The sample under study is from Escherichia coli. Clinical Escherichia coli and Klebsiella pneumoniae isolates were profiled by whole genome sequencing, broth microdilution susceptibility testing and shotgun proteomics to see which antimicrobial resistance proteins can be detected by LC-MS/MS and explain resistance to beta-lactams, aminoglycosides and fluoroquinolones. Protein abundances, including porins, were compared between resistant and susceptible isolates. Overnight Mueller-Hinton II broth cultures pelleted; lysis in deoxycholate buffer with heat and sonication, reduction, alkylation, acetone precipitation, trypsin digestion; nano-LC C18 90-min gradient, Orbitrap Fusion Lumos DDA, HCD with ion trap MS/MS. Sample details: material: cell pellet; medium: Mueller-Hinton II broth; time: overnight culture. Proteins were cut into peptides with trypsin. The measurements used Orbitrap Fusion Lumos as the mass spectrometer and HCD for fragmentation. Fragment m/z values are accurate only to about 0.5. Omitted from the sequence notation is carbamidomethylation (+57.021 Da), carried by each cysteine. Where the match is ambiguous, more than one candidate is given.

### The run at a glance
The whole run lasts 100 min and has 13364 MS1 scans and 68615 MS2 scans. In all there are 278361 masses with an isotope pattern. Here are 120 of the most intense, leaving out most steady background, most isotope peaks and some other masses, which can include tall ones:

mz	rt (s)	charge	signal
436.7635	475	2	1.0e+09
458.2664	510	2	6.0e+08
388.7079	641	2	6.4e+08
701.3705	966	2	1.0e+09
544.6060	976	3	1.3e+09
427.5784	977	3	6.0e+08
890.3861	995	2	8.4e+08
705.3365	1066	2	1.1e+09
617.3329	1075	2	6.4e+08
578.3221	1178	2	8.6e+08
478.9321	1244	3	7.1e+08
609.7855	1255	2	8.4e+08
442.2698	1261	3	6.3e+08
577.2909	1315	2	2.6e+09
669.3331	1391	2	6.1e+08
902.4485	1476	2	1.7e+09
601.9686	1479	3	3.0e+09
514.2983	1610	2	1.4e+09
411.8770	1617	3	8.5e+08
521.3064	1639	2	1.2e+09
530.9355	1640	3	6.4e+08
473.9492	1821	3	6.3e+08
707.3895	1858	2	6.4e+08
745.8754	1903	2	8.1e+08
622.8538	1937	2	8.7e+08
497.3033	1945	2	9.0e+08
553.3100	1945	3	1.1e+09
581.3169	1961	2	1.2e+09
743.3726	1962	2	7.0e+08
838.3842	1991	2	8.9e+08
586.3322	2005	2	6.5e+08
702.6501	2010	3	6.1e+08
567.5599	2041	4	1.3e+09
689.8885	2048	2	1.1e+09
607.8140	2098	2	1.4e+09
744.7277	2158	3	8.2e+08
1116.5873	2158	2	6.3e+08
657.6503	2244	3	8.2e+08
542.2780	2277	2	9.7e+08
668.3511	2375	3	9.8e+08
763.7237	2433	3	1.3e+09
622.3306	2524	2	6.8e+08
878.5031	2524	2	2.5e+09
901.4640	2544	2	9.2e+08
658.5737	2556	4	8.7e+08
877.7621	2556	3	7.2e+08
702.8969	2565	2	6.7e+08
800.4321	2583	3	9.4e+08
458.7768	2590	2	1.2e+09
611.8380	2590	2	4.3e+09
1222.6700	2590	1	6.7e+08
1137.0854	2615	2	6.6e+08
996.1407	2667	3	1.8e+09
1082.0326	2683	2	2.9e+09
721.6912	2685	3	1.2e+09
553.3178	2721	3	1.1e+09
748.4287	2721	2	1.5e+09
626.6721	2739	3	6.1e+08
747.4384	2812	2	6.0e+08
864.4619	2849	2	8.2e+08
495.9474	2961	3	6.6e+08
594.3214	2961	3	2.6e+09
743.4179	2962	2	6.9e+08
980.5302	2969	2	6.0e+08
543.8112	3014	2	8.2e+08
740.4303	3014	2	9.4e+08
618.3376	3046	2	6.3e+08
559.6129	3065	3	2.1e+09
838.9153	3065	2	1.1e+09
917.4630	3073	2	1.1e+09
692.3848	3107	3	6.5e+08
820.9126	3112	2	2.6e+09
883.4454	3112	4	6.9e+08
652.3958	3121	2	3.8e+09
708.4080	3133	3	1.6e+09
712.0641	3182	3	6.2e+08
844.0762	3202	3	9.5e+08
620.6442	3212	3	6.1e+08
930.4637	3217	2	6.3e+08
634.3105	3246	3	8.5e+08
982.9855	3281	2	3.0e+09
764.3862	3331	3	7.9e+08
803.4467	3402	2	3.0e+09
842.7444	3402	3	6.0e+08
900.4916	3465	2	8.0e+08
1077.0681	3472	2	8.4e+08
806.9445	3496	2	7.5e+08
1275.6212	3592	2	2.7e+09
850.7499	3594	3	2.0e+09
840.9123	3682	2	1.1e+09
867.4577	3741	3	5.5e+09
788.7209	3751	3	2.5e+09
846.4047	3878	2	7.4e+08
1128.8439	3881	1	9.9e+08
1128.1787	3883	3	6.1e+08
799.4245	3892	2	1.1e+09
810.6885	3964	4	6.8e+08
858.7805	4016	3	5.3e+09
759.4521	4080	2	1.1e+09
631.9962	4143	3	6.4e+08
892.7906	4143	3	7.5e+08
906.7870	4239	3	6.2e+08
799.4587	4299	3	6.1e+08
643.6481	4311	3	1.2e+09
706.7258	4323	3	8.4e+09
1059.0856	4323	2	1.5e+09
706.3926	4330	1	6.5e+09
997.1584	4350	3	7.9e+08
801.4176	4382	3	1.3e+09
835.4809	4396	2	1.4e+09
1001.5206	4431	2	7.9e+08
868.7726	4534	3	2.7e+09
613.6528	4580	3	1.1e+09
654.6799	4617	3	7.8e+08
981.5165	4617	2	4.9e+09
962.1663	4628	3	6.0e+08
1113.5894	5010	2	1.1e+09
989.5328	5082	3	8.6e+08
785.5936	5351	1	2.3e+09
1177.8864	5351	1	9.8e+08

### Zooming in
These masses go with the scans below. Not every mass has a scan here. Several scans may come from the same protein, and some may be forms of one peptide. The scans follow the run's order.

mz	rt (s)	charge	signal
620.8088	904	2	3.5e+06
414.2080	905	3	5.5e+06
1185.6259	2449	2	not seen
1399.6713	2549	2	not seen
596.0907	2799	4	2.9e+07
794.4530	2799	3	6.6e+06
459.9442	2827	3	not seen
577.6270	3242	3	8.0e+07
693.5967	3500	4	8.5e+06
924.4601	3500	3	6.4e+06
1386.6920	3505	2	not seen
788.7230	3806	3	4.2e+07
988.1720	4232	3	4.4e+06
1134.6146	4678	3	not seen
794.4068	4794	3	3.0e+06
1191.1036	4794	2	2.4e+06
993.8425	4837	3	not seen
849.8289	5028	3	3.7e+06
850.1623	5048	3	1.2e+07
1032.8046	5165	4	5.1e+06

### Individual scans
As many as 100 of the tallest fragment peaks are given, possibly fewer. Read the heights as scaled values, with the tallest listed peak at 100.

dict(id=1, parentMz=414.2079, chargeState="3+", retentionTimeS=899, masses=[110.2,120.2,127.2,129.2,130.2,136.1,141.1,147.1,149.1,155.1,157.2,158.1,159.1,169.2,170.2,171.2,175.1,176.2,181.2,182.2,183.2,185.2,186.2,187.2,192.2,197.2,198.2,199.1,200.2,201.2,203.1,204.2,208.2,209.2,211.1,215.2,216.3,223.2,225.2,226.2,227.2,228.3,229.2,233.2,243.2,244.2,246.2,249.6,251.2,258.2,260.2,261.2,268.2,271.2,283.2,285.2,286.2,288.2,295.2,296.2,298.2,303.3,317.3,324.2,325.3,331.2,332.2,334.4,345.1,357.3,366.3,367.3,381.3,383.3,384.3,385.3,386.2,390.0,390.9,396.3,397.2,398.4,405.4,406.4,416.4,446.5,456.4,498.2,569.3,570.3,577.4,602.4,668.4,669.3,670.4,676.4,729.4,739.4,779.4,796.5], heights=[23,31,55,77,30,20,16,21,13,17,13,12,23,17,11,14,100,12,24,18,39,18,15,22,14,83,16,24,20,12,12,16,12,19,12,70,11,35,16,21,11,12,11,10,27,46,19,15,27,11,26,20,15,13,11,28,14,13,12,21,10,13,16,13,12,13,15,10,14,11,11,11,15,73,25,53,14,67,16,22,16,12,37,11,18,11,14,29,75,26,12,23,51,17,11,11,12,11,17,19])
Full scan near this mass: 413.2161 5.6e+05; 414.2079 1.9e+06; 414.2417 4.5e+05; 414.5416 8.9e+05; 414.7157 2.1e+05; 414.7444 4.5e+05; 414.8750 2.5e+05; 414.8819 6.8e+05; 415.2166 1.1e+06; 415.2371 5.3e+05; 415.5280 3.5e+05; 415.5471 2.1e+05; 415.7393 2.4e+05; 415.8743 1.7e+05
Explained peaks:
y1 175.1
a2 215.2
b2-H2O 225.2
b2 243.2
y2 246.2
y5++ 285.2
b3-H2O 296.2
y3-NH3 366.3
y3 383.3
y3 isotope 384.3
y4 498.2
y5 569.3
y5 isotope 570.3
y6 668.4
y6 isotope 669.3
y7 796.5
Matches:
1. ELAMQVADHAR | 0.99

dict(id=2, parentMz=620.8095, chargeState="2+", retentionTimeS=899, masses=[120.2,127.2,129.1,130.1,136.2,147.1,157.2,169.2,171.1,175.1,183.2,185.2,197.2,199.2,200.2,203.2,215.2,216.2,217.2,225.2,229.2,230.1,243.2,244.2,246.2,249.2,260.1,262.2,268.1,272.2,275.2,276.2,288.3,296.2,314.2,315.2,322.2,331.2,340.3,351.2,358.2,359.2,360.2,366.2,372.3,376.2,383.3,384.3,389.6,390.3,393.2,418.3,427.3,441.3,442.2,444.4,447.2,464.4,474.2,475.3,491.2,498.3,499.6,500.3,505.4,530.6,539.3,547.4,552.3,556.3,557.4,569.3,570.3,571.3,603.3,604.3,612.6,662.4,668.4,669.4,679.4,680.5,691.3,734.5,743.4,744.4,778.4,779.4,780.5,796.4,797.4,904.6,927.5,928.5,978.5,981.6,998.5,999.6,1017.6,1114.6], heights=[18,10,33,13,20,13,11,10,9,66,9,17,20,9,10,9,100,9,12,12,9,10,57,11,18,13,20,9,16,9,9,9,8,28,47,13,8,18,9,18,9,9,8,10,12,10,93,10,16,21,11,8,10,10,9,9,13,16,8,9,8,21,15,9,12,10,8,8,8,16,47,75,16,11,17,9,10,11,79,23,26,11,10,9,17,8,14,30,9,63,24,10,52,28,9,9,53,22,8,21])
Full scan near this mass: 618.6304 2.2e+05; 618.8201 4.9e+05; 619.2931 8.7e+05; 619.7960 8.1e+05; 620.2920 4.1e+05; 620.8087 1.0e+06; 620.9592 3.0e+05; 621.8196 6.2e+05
The same neutral mass as scan 1, at another charge and at about the same time. Recurring here: that scan's b2, y1, y2, y3, y4, y5, y6 and y7.
Explained peaks:
y1-H2O 157.2
y1 175.1
a2 215.2
b2-H2O 225.2
y2-NH3 229.2
b2 243.2
y2 246.2
b3-H2O 296.2
b3 314.2
y3-NH3 366.2
y3 383.3
y3 isotope 384.3
b4-H2O 427.3
y8++ 464.4
y4 498.3
y5-NH3 552.3
y10++ or b5-NH3 556.3
y5 569.3
y5 isotope 570.3
y6 668.4
y6 isotope 669.4
b7 743.4
b7 isotope 744.4
y7-H2O 778.4
y7-NH3 779.4
y7-NH3 isotope 780.5
y7 796.4
y7 isotope 797.4
y8 927.5
y8 isotope 928.5
b9-NH3 978.5
y9 998.5
y9 isotope 999.6
Matches:
1. ELAMQVADHAR | 0.99

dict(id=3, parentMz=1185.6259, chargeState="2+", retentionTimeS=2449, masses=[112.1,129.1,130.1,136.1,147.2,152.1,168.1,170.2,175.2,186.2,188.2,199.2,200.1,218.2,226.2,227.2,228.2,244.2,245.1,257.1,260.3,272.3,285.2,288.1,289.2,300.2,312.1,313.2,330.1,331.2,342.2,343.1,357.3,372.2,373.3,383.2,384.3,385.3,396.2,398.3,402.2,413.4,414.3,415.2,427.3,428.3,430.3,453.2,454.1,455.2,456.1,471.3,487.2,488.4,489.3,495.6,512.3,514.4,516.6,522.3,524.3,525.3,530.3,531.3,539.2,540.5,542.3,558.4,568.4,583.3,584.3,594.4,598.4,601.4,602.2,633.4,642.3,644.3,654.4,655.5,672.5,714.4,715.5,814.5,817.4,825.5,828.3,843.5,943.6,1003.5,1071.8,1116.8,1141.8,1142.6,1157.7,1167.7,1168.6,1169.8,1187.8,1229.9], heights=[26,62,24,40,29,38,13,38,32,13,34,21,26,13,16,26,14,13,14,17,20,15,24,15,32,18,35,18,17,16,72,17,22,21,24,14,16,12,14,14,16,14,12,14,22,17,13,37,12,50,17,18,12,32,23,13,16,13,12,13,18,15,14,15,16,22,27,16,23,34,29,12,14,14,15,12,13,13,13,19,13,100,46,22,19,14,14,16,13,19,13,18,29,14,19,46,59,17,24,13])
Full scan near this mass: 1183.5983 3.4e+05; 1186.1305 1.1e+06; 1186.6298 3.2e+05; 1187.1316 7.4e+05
Explained peaks:
y1-H2O 129.1
y1 147.2
b2 200.1
y2 260.3
y3 373.3
b4-H2O 384.3
b4 402.2
y4-NH3 471.3
y4 488.4
b5-H2O 512.3
b5 530.3
b6-H2O 583.3
b6 601.4
y6 714.4
y6 isotope 715.5
b8 817.4
y7-H2O 825.5
y7 843.5
b10 1003.5
Matches:
1. AKSDKASEGELLAQVEPEDLIK | 0.99

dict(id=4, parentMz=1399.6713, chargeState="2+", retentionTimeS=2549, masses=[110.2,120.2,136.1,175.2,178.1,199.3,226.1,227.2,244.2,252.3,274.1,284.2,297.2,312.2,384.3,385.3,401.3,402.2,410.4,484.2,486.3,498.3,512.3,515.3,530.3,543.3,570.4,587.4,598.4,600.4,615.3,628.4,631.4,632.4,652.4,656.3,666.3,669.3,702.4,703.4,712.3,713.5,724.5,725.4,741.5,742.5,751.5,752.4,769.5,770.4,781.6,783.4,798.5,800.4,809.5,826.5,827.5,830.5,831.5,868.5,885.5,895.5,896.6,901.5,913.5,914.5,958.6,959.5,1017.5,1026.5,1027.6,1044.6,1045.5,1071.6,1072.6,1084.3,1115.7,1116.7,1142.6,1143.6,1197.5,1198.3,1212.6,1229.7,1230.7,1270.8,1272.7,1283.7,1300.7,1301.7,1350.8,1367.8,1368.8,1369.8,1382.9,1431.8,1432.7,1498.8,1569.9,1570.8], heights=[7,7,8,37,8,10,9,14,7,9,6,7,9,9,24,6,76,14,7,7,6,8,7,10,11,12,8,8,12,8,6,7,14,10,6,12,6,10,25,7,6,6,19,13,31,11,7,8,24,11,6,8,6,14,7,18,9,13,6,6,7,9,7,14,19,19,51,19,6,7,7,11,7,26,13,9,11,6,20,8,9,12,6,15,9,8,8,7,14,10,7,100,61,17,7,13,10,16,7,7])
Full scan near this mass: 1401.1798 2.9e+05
Explained peaks:
imm H 110.2
imm F 120.2
y1 175.2
a2 199.3
b2 227.2
b3 284.2
y3-NH3 384.3
y3-NH3 isotope 385.3
y3 401.3
y3 isotope 402.2
y4-H2O 512.3
y4 530.3
b6-NH3 615.3
y5 631.4
b6 632.4
y6 702.4
y6 isotope 703.4
a7 741.5
b7-H2O 751.5
b7-NH3 752.4
b7 769.5
b7 isotope 770.4
a8 798.5
b8-NH3 809.5
b8 826.5
b8 isotope 827.5
y7 830.5
y7 isotope 831.5
a9 885.5
b9-H2O 895.5
y8 901.5
b9 913.5
y9 958.6
y9 isotope 959.5
b10-H2O 1026.5
b10 1044.6
b10 isotope 1045.5
y10 1071.6
y10 isotope 1072.6
y21++ 1084.3
b11 1115.7
b11 isotope 1116.7
y11 1142.6
y11 isotope 1143.6
b12-NH3 1212.6
b12 1229.7
b12 isotope 1230.7
y12 1270.8
a13 1272.7
b13-NH3 1283.7
b13 1300.7
b13 isotope 1301.7
y13-NH3 1350.8
y13 1367.8
y13 isotope 1368.8
b14 1431.8
b14 isotope 1432.7
y14 1498.8
y15 1569.9
y15 isotope 1570.8
Matches:
1. LLGSFNHGSMANAMPQALGAQATEPER | 0.99

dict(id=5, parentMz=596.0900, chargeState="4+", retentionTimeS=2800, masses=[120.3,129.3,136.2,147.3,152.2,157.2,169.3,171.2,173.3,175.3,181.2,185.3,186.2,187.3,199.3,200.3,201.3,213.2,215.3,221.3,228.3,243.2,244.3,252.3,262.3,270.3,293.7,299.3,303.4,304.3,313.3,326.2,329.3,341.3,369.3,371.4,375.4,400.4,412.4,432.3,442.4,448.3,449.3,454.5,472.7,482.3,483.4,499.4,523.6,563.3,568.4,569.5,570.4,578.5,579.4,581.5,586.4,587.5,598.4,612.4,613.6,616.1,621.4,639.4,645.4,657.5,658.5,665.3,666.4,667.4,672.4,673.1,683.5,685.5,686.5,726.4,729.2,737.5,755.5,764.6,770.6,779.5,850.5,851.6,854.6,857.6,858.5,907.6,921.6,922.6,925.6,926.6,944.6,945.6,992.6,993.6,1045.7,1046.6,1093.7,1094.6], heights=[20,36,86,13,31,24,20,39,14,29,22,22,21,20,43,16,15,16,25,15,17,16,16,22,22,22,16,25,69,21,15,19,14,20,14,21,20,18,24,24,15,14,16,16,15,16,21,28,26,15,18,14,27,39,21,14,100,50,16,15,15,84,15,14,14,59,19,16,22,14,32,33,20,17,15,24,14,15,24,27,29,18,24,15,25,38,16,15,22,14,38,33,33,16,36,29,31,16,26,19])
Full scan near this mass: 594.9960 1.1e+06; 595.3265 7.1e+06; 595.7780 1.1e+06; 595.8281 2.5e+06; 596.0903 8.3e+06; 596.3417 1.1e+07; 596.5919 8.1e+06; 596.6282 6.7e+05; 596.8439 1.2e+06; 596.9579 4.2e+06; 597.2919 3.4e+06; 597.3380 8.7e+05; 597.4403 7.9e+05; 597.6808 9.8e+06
Explained peaks:
y2++ 152.2
y1-H2O 157.2
y1 175.3
b2 243.2
y2 303.4
y3-H2O 400.4
y10++ 523.6
y5-H2O 568.4
y5 586.4
y12++ 616.1
y6 657.5
y6 isotope 658.5
y13++ 672.4
y14++ 729.2
b7-H2O 737.5
b7 755.5
y15++ 764.6
y7 770.6
b8 854.6
y8 857.6
y8 isotope 858.5
b9-H2O 907.6
b9 925.6
y9 944.6
y9 isotope 945.6
y10 1045.7
y10 isotope 1046.6
Matches:
1. EIIKDVGVAIIGQTSSLAPADKR | 0.99

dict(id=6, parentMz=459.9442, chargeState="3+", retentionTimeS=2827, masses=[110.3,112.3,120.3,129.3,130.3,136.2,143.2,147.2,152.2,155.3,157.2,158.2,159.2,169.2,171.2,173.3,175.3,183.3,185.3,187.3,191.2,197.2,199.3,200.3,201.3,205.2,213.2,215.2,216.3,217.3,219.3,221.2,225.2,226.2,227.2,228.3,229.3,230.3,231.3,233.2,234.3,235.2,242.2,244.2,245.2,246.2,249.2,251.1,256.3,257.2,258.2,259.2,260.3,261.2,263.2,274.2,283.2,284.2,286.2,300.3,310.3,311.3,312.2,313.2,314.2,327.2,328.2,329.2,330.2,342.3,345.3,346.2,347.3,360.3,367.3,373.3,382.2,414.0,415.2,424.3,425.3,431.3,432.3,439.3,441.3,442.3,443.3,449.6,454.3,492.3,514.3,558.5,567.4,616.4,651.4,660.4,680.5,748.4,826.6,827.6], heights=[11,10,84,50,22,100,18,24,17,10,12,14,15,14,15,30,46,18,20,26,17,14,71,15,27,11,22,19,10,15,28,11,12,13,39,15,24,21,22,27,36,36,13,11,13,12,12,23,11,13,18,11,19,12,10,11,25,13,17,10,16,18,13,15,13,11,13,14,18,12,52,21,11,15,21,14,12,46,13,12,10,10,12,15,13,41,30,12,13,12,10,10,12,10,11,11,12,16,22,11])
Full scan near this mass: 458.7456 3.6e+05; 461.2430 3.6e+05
Explained peaks:
imm F 120.3
imm Y 136.2
y1 147.2
a2 235.2
y2 260.3
b2 263.2
y3 373.3
a3 or b7++ 382.2
y7++ 414.0
y10++ 558.5
y5 or b11++ 616.4
y7 826.6
y7 isotope 827.6
Matches:
1. VYFAAPLKDILK | 0.99

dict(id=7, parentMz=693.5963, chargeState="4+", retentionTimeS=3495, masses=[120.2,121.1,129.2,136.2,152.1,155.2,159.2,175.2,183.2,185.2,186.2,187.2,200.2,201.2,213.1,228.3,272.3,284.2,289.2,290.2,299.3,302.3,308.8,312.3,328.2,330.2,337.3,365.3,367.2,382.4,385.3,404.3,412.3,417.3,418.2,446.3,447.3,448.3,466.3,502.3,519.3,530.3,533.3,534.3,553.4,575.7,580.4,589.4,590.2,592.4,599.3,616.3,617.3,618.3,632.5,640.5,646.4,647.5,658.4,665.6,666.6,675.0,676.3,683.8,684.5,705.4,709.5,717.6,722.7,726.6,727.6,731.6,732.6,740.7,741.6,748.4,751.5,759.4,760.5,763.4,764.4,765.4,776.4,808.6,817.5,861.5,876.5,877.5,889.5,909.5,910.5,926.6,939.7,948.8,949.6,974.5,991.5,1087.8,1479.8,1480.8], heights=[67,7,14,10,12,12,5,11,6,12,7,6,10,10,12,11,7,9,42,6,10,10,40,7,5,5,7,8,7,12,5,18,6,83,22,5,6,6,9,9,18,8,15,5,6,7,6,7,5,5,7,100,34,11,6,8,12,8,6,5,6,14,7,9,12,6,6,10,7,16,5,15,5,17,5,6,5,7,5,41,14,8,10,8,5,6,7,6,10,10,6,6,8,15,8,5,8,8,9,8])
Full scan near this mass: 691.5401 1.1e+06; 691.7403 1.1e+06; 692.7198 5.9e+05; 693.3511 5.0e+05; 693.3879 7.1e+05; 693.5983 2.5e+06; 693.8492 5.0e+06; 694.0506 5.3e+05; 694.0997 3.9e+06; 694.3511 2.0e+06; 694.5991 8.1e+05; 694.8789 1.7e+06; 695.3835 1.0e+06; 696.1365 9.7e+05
Explained peaks:
imm F 120.2
y1 175.2
b4++ 183.2
a3 200.2
b3 228.3
y2-NH3 272.3
y2 289.2
y5++ 308.8
a4 337.3
b4 365.3
y6++ 382.4
y3 404.3
b5 466.3
y4-NH3 502.3
y4 519.3
b7 580.4
y5-NH3 599.3
y5 616.3
y5 isotope 617.3
b13++ 640.5
b14-H2O++ 675.0
b14++ 683.8
b15-H2O++ or y19+++ 731.6
b15++ 740.7
y6 763.4
y6 isotope 764.4
b9-H2O 776.4
b17-H2O++ 808.6
b17++ 817.5
y7 876.5
b10 909.5
b10 isotope 910.5
b19++ 948.8
y8-NH3 974.5
y8 991.5
y19-H2O++ 1087.8
b15 1479.8
b15 isotope 1480.8
Matches:
1. GLGHTGGTLDKLESIPGFDIFPDDNR | 0.99

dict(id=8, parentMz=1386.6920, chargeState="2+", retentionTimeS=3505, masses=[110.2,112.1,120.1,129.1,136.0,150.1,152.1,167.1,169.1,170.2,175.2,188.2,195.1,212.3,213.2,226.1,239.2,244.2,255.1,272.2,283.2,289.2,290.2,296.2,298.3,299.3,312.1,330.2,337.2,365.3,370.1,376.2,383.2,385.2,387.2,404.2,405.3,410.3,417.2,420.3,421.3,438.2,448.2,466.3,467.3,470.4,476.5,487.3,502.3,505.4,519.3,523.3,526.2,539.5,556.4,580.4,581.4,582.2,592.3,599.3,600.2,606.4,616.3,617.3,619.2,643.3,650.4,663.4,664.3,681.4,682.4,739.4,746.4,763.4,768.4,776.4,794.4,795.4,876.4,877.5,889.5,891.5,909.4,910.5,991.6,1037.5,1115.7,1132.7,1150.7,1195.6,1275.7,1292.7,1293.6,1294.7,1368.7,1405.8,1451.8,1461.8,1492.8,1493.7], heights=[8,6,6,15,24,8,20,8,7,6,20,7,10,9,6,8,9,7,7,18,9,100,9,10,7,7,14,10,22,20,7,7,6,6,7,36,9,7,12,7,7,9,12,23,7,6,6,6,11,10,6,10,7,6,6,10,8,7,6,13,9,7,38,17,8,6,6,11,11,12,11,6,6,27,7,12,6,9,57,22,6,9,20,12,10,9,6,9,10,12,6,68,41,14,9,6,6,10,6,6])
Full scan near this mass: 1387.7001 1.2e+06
Explained peaks:
imm H 110.2
imm F 120.1
y1 175.2
y2-NH3 272.2
y2 289.2
a4 337.2
b4 365.3
y3-NH3 387.2
y3 404.2
y3 isotope 405.3
a5 438.2
b5-H2O 448.2
b5 466.3
b5 isotope 467.3
y4-NH3 502.3
b6-H2O 505.4
y4 519.3
b6 523.3
b7 580.4
y5-NH3 599.3
y5 616.3
y5 isotope 617.3
b8-H2O 663.4
b8 681.4
y6-NH3 746.4
y6 763.4
b9-H2O 776.4
b9 794.4
y7 876.4
y7 isotope 877.5
b10-H2O 891.5
b10 909.4
b10 isotope 910.5
y8 991.6
b11 1037.5
b12-H2O 1132.7
b12 1150.7
y10 1195.6
y11-NH3 1275.7
y11 1292.7
y11 isotope 1293.6
y12 1405.8
a15 1451.8
b15-H2O 1461.8
y13 1492.8
y13 isotope 1493.7
Matches:
1. GLGHTGGTLDKLESIPGFDIFPDDNR as its M+1 isotope | 0.99

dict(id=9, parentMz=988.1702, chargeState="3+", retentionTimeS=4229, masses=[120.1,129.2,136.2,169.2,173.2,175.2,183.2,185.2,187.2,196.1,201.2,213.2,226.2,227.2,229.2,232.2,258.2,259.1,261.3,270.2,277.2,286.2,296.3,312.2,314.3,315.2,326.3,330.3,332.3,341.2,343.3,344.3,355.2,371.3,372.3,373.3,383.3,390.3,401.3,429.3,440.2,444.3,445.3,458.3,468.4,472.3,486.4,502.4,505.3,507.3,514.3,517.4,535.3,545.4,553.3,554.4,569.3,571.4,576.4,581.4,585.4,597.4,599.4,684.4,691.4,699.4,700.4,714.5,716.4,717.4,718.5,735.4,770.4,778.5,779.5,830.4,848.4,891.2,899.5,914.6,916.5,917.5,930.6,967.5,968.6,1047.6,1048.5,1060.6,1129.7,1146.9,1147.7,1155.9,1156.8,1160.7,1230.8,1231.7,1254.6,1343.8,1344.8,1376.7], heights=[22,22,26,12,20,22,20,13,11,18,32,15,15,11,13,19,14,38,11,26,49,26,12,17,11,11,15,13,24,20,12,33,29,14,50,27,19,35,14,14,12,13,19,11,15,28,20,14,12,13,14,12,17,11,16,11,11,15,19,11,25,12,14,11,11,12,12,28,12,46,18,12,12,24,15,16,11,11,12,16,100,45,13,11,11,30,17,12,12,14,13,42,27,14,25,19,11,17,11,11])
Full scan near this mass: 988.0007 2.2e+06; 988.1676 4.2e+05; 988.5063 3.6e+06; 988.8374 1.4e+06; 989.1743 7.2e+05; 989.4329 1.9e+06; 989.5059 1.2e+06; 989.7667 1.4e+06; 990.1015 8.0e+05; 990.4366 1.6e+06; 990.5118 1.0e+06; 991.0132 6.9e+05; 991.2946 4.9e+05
Explained peaks:
imm F 120.1
imm Y 136.2
y1 175.2
y2-NH3 229.2
b2-H2O 259.1
b2 277.2
b3-H2O 372.3
b3 390.3
b4-H2O 535.3
b4 553.3
y6 717.4
y6 isotope 718.5
y16++ 891.2
y8 930.6
y10 1129.7
y21++ 1155.9
y11 1230.8
y11 isotope 1231.7
y12 1343.8
y12 isotope 1344.8
Matches:
1. EM(ox)IYVPGDLFSVNHLTAQNVPNLFAR as its M+1 isotope | 0.75
2. EM(ox)IYVPGDLFSVN(deam)HLTAQNVPNLFAR | 0.10

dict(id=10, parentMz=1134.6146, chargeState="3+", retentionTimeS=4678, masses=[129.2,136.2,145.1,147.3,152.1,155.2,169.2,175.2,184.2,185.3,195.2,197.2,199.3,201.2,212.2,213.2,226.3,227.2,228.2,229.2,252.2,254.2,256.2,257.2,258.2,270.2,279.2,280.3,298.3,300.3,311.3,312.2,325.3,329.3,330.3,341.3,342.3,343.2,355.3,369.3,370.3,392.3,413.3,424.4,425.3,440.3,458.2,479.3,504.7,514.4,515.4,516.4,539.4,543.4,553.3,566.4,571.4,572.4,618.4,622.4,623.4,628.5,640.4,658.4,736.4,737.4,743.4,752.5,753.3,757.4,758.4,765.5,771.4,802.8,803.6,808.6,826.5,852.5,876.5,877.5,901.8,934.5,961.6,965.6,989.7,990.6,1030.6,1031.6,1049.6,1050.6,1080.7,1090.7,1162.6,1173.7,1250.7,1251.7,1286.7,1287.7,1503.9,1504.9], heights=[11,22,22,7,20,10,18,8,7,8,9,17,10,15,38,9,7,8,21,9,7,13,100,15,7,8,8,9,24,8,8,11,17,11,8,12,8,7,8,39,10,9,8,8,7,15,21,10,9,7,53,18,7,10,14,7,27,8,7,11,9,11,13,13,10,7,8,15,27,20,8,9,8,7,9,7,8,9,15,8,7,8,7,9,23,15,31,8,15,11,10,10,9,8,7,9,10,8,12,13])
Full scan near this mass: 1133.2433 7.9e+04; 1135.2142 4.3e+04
Explained peaks:
imm Y 136.2
y1 147.3
a2 or y2-H2O 228.2
b2 256.2
y3-NH3 300.3
a3 341.3
b3 369.3
b3 isotope 370.3
y5 515.4
y5 isotope 516.4
b5 553.3
y6 628.5
y7 765.5
b8-H2O 808.6
b8 826.5
y8 852.5
y9 965.6
b19-H2O++ 989.7
y10 1080.7
y11-NH3 1162.6
y12 1250.7
y15 1503.9
y15 isotope 1504.9
Matches:
1. (+26)-TQLPSGSELSLYDIAPVTPGVAVDLSHIPTAVK | 0.40

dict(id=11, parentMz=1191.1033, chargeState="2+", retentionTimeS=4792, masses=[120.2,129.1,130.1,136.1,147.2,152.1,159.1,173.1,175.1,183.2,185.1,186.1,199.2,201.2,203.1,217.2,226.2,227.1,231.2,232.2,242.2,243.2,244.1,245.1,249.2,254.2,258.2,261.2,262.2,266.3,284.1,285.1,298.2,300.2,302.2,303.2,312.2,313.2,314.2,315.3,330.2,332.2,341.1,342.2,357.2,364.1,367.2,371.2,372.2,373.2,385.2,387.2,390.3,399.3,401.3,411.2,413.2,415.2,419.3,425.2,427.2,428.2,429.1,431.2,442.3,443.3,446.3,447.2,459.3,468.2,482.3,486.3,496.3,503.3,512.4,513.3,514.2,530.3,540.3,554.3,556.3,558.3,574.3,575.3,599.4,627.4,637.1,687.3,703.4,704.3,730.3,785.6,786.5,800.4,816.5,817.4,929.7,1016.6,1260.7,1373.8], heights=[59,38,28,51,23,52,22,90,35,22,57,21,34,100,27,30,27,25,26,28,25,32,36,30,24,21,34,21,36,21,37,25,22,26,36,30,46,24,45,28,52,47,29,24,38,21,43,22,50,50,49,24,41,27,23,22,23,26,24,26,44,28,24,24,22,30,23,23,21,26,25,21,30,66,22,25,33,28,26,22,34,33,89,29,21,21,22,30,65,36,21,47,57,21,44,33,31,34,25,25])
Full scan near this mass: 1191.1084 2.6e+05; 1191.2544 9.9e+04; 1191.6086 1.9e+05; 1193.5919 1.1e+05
Explained peaks:
imm F 120.2
y1-H2O 129.1
y1 147.2
a2 173.1
b2-H2O 183.2
b2 201.2
y2 262.2
b3-H2O 284.1
b3 302.2
b4-H2O 385.2
y3 390.3
y4-NH3 486.3
y4 503.3
y5 574.3
y5 isotope 575.3
y6 703.4
y6 isotope 704.3
y7 816.5
y8 929.7
y9 1016.6
y11 1260.7
y12 1373.8
Matches:
1. TVTTFSELELDESLLEALQDK | 0.99

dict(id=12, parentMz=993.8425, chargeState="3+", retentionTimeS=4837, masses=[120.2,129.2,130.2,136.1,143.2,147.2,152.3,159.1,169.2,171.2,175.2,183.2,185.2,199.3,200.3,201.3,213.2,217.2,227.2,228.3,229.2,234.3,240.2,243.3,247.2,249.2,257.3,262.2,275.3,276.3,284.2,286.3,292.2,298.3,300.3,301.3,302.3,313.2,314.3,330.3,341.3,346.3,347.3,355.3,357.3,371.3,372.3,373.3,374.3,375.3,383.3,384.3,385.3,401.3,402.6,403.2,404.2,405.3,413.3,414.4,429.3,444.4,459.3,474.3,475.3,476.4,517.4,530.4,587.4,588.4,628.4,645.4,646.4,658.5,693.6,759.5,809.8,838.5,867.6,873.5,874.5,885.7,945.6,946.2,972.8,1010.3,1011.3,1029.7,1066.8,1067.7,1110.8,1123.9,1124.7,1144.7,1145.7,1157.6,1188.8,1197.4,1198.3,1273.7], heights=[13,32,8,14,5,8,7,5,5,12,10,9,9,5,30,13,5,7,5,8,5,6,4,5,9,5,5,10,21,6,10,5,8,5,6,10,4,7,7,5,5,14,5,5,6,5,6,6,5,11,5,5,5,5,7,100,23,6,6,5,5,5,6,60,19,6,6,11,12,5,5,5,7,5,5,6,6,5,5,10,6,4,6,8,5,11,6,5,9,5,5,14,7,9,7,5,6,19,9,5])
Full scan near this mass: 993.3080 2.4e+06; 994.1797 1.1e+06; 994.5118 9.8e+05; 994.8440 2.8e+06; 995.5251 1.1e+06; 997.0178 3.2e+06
Explained peaks:
imm F 120.2
y1-H2O 129.2
imm Y 136.1
y1 147.2
a2 247.2
y2 275.3
y3 346.3
a3 375.3
b3 403.2
b3 isotope 404.2
y4 459.3
b4 474.3
b4 isotope 475.3
y5 530.4
b5 587.4
b5 isotope 588.4
y6-NH3 628.4
y6 645.4
y18++ 1010.3
y19++ 1066.8
y20++ 1123.9
y21++ 1197.4
Matches:
1. (pyro)-QYQALFNLEGVDLEFRDEALDAIAKK | 0.99

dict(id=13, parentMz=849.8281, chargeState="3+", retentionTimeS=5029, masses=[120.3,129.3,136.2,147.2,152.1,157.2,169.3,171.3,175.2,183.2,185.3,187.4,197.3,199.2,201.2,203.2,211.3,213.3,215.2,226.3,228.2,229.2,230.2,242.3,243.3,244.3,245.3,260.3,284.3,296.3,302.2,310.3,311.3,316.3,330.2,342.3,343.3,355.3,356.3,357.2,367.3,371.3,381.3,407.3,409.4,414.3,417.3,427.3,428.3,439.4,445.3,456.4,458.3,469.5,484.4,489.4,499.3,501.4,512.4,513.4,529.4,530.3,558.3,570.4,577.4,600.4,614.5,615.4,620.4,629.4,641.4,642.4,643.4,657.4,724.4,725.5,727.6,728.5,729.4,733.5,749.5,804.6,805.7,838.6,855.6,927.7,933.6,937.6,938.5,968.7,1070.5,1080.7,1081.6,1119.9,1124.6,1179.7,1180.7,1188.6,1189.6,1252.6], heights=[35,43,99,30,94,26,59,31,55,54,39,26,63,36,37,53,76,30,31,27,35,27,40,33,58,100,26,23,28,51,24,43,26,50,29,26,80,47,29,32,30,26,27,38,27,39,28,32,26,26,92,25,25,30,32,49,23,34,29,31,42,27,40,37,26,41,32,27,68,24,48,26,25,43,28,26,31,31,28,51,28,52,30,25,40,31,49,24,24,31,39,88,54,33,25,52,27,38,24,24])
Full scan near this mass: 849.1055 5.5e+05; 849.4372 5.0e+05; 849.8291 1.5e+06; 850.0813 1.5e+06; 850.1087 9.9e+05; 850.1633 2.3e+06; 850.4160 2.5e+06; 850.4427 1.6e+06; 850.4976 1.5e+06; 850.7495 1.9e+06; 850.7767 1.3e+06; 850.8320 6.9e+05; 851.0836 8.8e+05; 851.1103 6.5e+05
Explained peaks:
y1 147.2
a2 183.2
y3++ 187.4
b2 211.3
y2-H2O 226.3
y2 244.3
b3 310.3
a4 381.3
b4 409.4
b9++ 469.5
y4 501.4
y5 614.5
y11++ 641.4
y6 727.6
y13++ 749.5
y7 855.6
y16++ 927.7
b9 937.6
y8 968.7
y19++ 1070.5
y20++ 1119.9
Matches:
1. LPVVATLNELSEEALIQILKEPK | 0.99

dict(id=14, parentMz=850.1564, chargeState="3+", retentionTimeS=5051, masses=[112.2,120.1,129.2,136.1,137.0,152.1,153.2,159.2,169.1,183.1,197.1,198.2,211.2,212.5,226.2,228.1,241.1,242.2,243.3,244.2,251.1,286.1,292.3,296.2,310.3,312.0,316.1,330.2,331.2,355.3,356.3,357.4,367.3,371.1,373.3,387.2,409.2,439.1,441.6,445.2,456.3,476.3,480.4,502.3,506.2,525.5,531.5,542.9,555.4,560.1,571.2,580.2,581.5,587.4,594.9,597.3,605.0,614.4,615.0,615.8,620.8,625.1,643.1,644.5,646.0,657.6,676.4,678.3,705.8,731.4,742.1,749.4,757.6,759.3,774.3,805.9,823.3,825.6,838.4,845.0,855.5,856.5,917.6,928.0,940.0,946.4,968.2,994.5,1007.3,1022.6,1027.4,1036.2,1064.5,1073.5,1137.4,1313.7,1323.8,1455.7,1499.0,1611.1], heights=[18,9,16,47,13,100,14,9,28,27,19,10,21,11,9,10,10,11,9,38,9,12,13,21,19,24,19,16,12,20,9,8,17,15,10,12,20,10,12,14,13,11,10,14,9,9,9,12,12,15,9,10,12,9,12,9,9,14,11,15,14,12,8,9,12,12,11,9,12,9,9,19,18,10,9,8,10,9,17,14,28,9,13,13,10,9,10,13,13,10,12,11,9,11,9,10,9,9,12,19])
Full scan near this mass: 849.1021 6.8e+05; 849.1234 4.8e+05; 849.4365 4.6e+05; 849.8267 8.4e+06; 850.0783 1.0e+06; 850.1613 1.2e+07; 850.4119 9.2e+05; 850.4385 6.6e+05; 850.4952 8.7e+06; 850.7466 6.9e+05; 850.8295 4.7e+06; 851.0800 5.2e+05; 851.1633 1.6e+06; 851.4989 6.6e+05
Against scan 13, the neutral mass is about 0.98 Da heavier. The peaks in common include scan 13's b2, b3, b4, y2, y5, y7, y13++ and y16++.
Explained peaks:
y1-H2O 129.2
a2 183.1
b2 211.2
y2-H2O 226.2
y2 244.2
b3-H2O 292.3
b3 310.3
y3 373.3
b4 409.2
b5 480.4
b6 581.5
y5 614.4
y12++ 705.8
y13++ 749.4
y14++ 805.9
y7 855.5
y7 isotope 856.5
y16++ 928.0
b18++ 968.2
y14 1611.1
Matches:
1. LPVVATLN(deam)ELSEEALIQILKEPK | 0.85
2. LPVVATLNELSEEALIQILKEPK as its M+1 isotope | 0.10

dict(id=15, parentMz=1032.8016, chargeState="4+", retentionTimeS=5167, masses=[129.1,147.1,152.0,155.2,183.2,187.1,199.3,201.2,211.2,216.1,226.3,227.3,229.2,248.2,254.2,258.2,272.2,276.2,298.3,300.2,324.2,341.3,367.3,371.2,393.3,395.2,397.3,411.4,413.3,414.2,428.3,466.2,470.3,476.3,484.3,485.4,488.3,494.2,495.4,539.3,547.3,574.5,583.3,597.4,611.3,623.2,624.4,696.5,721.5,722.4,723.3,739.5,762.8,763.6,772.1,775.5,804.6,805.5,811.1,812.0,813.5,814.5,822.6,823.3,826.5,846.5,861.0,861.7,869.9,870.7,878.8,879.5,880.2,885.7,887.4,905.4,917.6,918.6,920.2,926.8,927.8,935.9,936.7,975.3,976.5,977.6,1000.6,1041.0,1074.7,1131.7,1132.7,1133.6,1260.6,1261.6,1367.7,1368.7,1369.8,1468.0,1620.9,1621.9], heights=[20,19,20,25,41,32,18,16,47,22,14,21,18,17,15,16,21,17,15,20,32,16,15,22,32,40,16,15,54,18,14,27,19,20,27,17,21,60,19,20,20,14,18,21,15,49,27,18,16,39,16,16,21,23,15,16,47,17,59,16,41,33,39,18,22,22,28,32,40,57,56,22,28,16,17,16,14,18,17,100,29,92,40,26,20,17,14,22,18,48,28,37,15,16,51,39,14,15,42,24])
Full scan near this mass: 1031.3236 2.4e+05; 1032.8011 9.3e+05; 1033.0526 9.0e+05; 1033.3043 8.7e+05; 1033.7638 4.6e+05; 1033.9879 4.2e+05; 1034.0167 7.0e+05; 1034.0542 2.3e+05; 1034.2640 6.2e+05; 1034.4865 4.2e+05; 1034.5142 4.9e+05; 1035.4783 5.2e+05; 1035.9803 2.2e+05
Explained peaks:
y1 147.1
a2 199.3
b2 227.3
y2 248.2
b4-H2O 395.2
b4 413.3
b4 isotope 414.2
y4 476.3
a5 484.3
y5 547.3
b7-H2O 722.4
b7-H2O isotope 723.3
y7 775.5
y15++ 811.1
b18++ 879.5
b9-H2O 918.6
b21++ 1041.0
y10 1133.6
y12 1367.7
y12 isotope 1368.7
y15 1620.9
y15 isotope 1621.9
Matches:
1. Q(deam)PGEVEVPVIGGHSGVTILPLLSQVPGVSFTEQEVADLTK | 0.75
2. QPGEVEVPVIGGHSGVTILPLLSQVPGVSFTEQEVADLTK as its M+1 isotope | 0.10

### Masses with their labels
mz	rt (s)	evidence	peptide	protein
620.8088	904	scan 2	ELAMQVADHAR	a variant or close relative of srmB
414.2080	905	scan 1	ELAMQVADHAR	a variant or close relative of srmB
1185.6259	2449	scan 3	AKSDKASEGELLAQVEPEDLIK	clpX
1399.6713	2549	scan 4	LLGSFNHGSMANAMPQALGAQATEPER	poxB
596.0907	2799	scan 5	EIIKDVGVAIIGQTSSLAPADKR	deoA
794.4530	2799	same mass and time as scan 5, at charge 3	EIIKDVGVAIIGQTSSLAPADKR	deoA
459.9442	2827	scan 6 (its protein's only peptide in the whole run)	VYFAAPLKDILK	waaP (rests on one peptide)
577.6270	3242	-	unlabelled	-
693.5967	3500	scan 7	GLGHTGGTLDKLESIPGFDIFPDDNR	deoA
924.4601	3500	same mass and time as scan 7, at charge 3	GLGHTGGTLDKLESIPGFDIFPDDNR	deoA
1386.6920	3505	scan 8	GLGHTGGTLDKLESIPGFDIFPDDNR as its M+1 isotope	deoA
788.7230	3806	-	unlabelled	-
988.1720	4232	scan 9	EM(ox)IYVPGDLFSVNHLTAQNVPNLFAR as its M+1 isotope (modification uncertain)	psd
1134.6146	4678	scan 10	(+26)-TQLPSGSELSLYDIAPVTPGVAVDLSHIPTAVK (only a guess)	mdh, if the peptide is right
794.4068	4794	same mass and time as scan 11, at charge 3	TVTTFSELELDESLLEALQDK	srmB
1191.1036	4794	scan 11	TVTTFSELELDESLLEALQDK	srmB
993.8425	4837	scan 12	(pyro)-QYQALFNLEGVDLEFRDEALDAIAKK	clpX
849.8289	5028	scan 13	LPVVATLNELSEEALIQILKEPK	clpX
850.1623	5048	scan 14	LPVVATLN(deam)ELSEEALIQILKEPK	clpX
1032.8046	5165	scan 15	Q(deam)PGEVEVPVIGGHSGVTILPLLSQVPGVSFTEQEVADLTK (uncertain)	mdh

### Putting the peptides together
- Scans 1, 2 and 11: 2 peptides of ATP-dependent RNA helicase SrmB (srmB, P21507) or of its close relatives.
- Scans 3, 12, 13 and 14: 3 peptides of ATP-dependent Clp protease ATP-binding subunit ClpX (clpX, P0A6H3). These scans cover residues 276-297, 308-330 and 336-361 of its 424 residues.
- Scans 5, 7 and 8: 2 peptides of Thymidine phosphorylase (deoA, Q8XB35). These scans cover residues 116-141 and 144-166 of its 440 residues.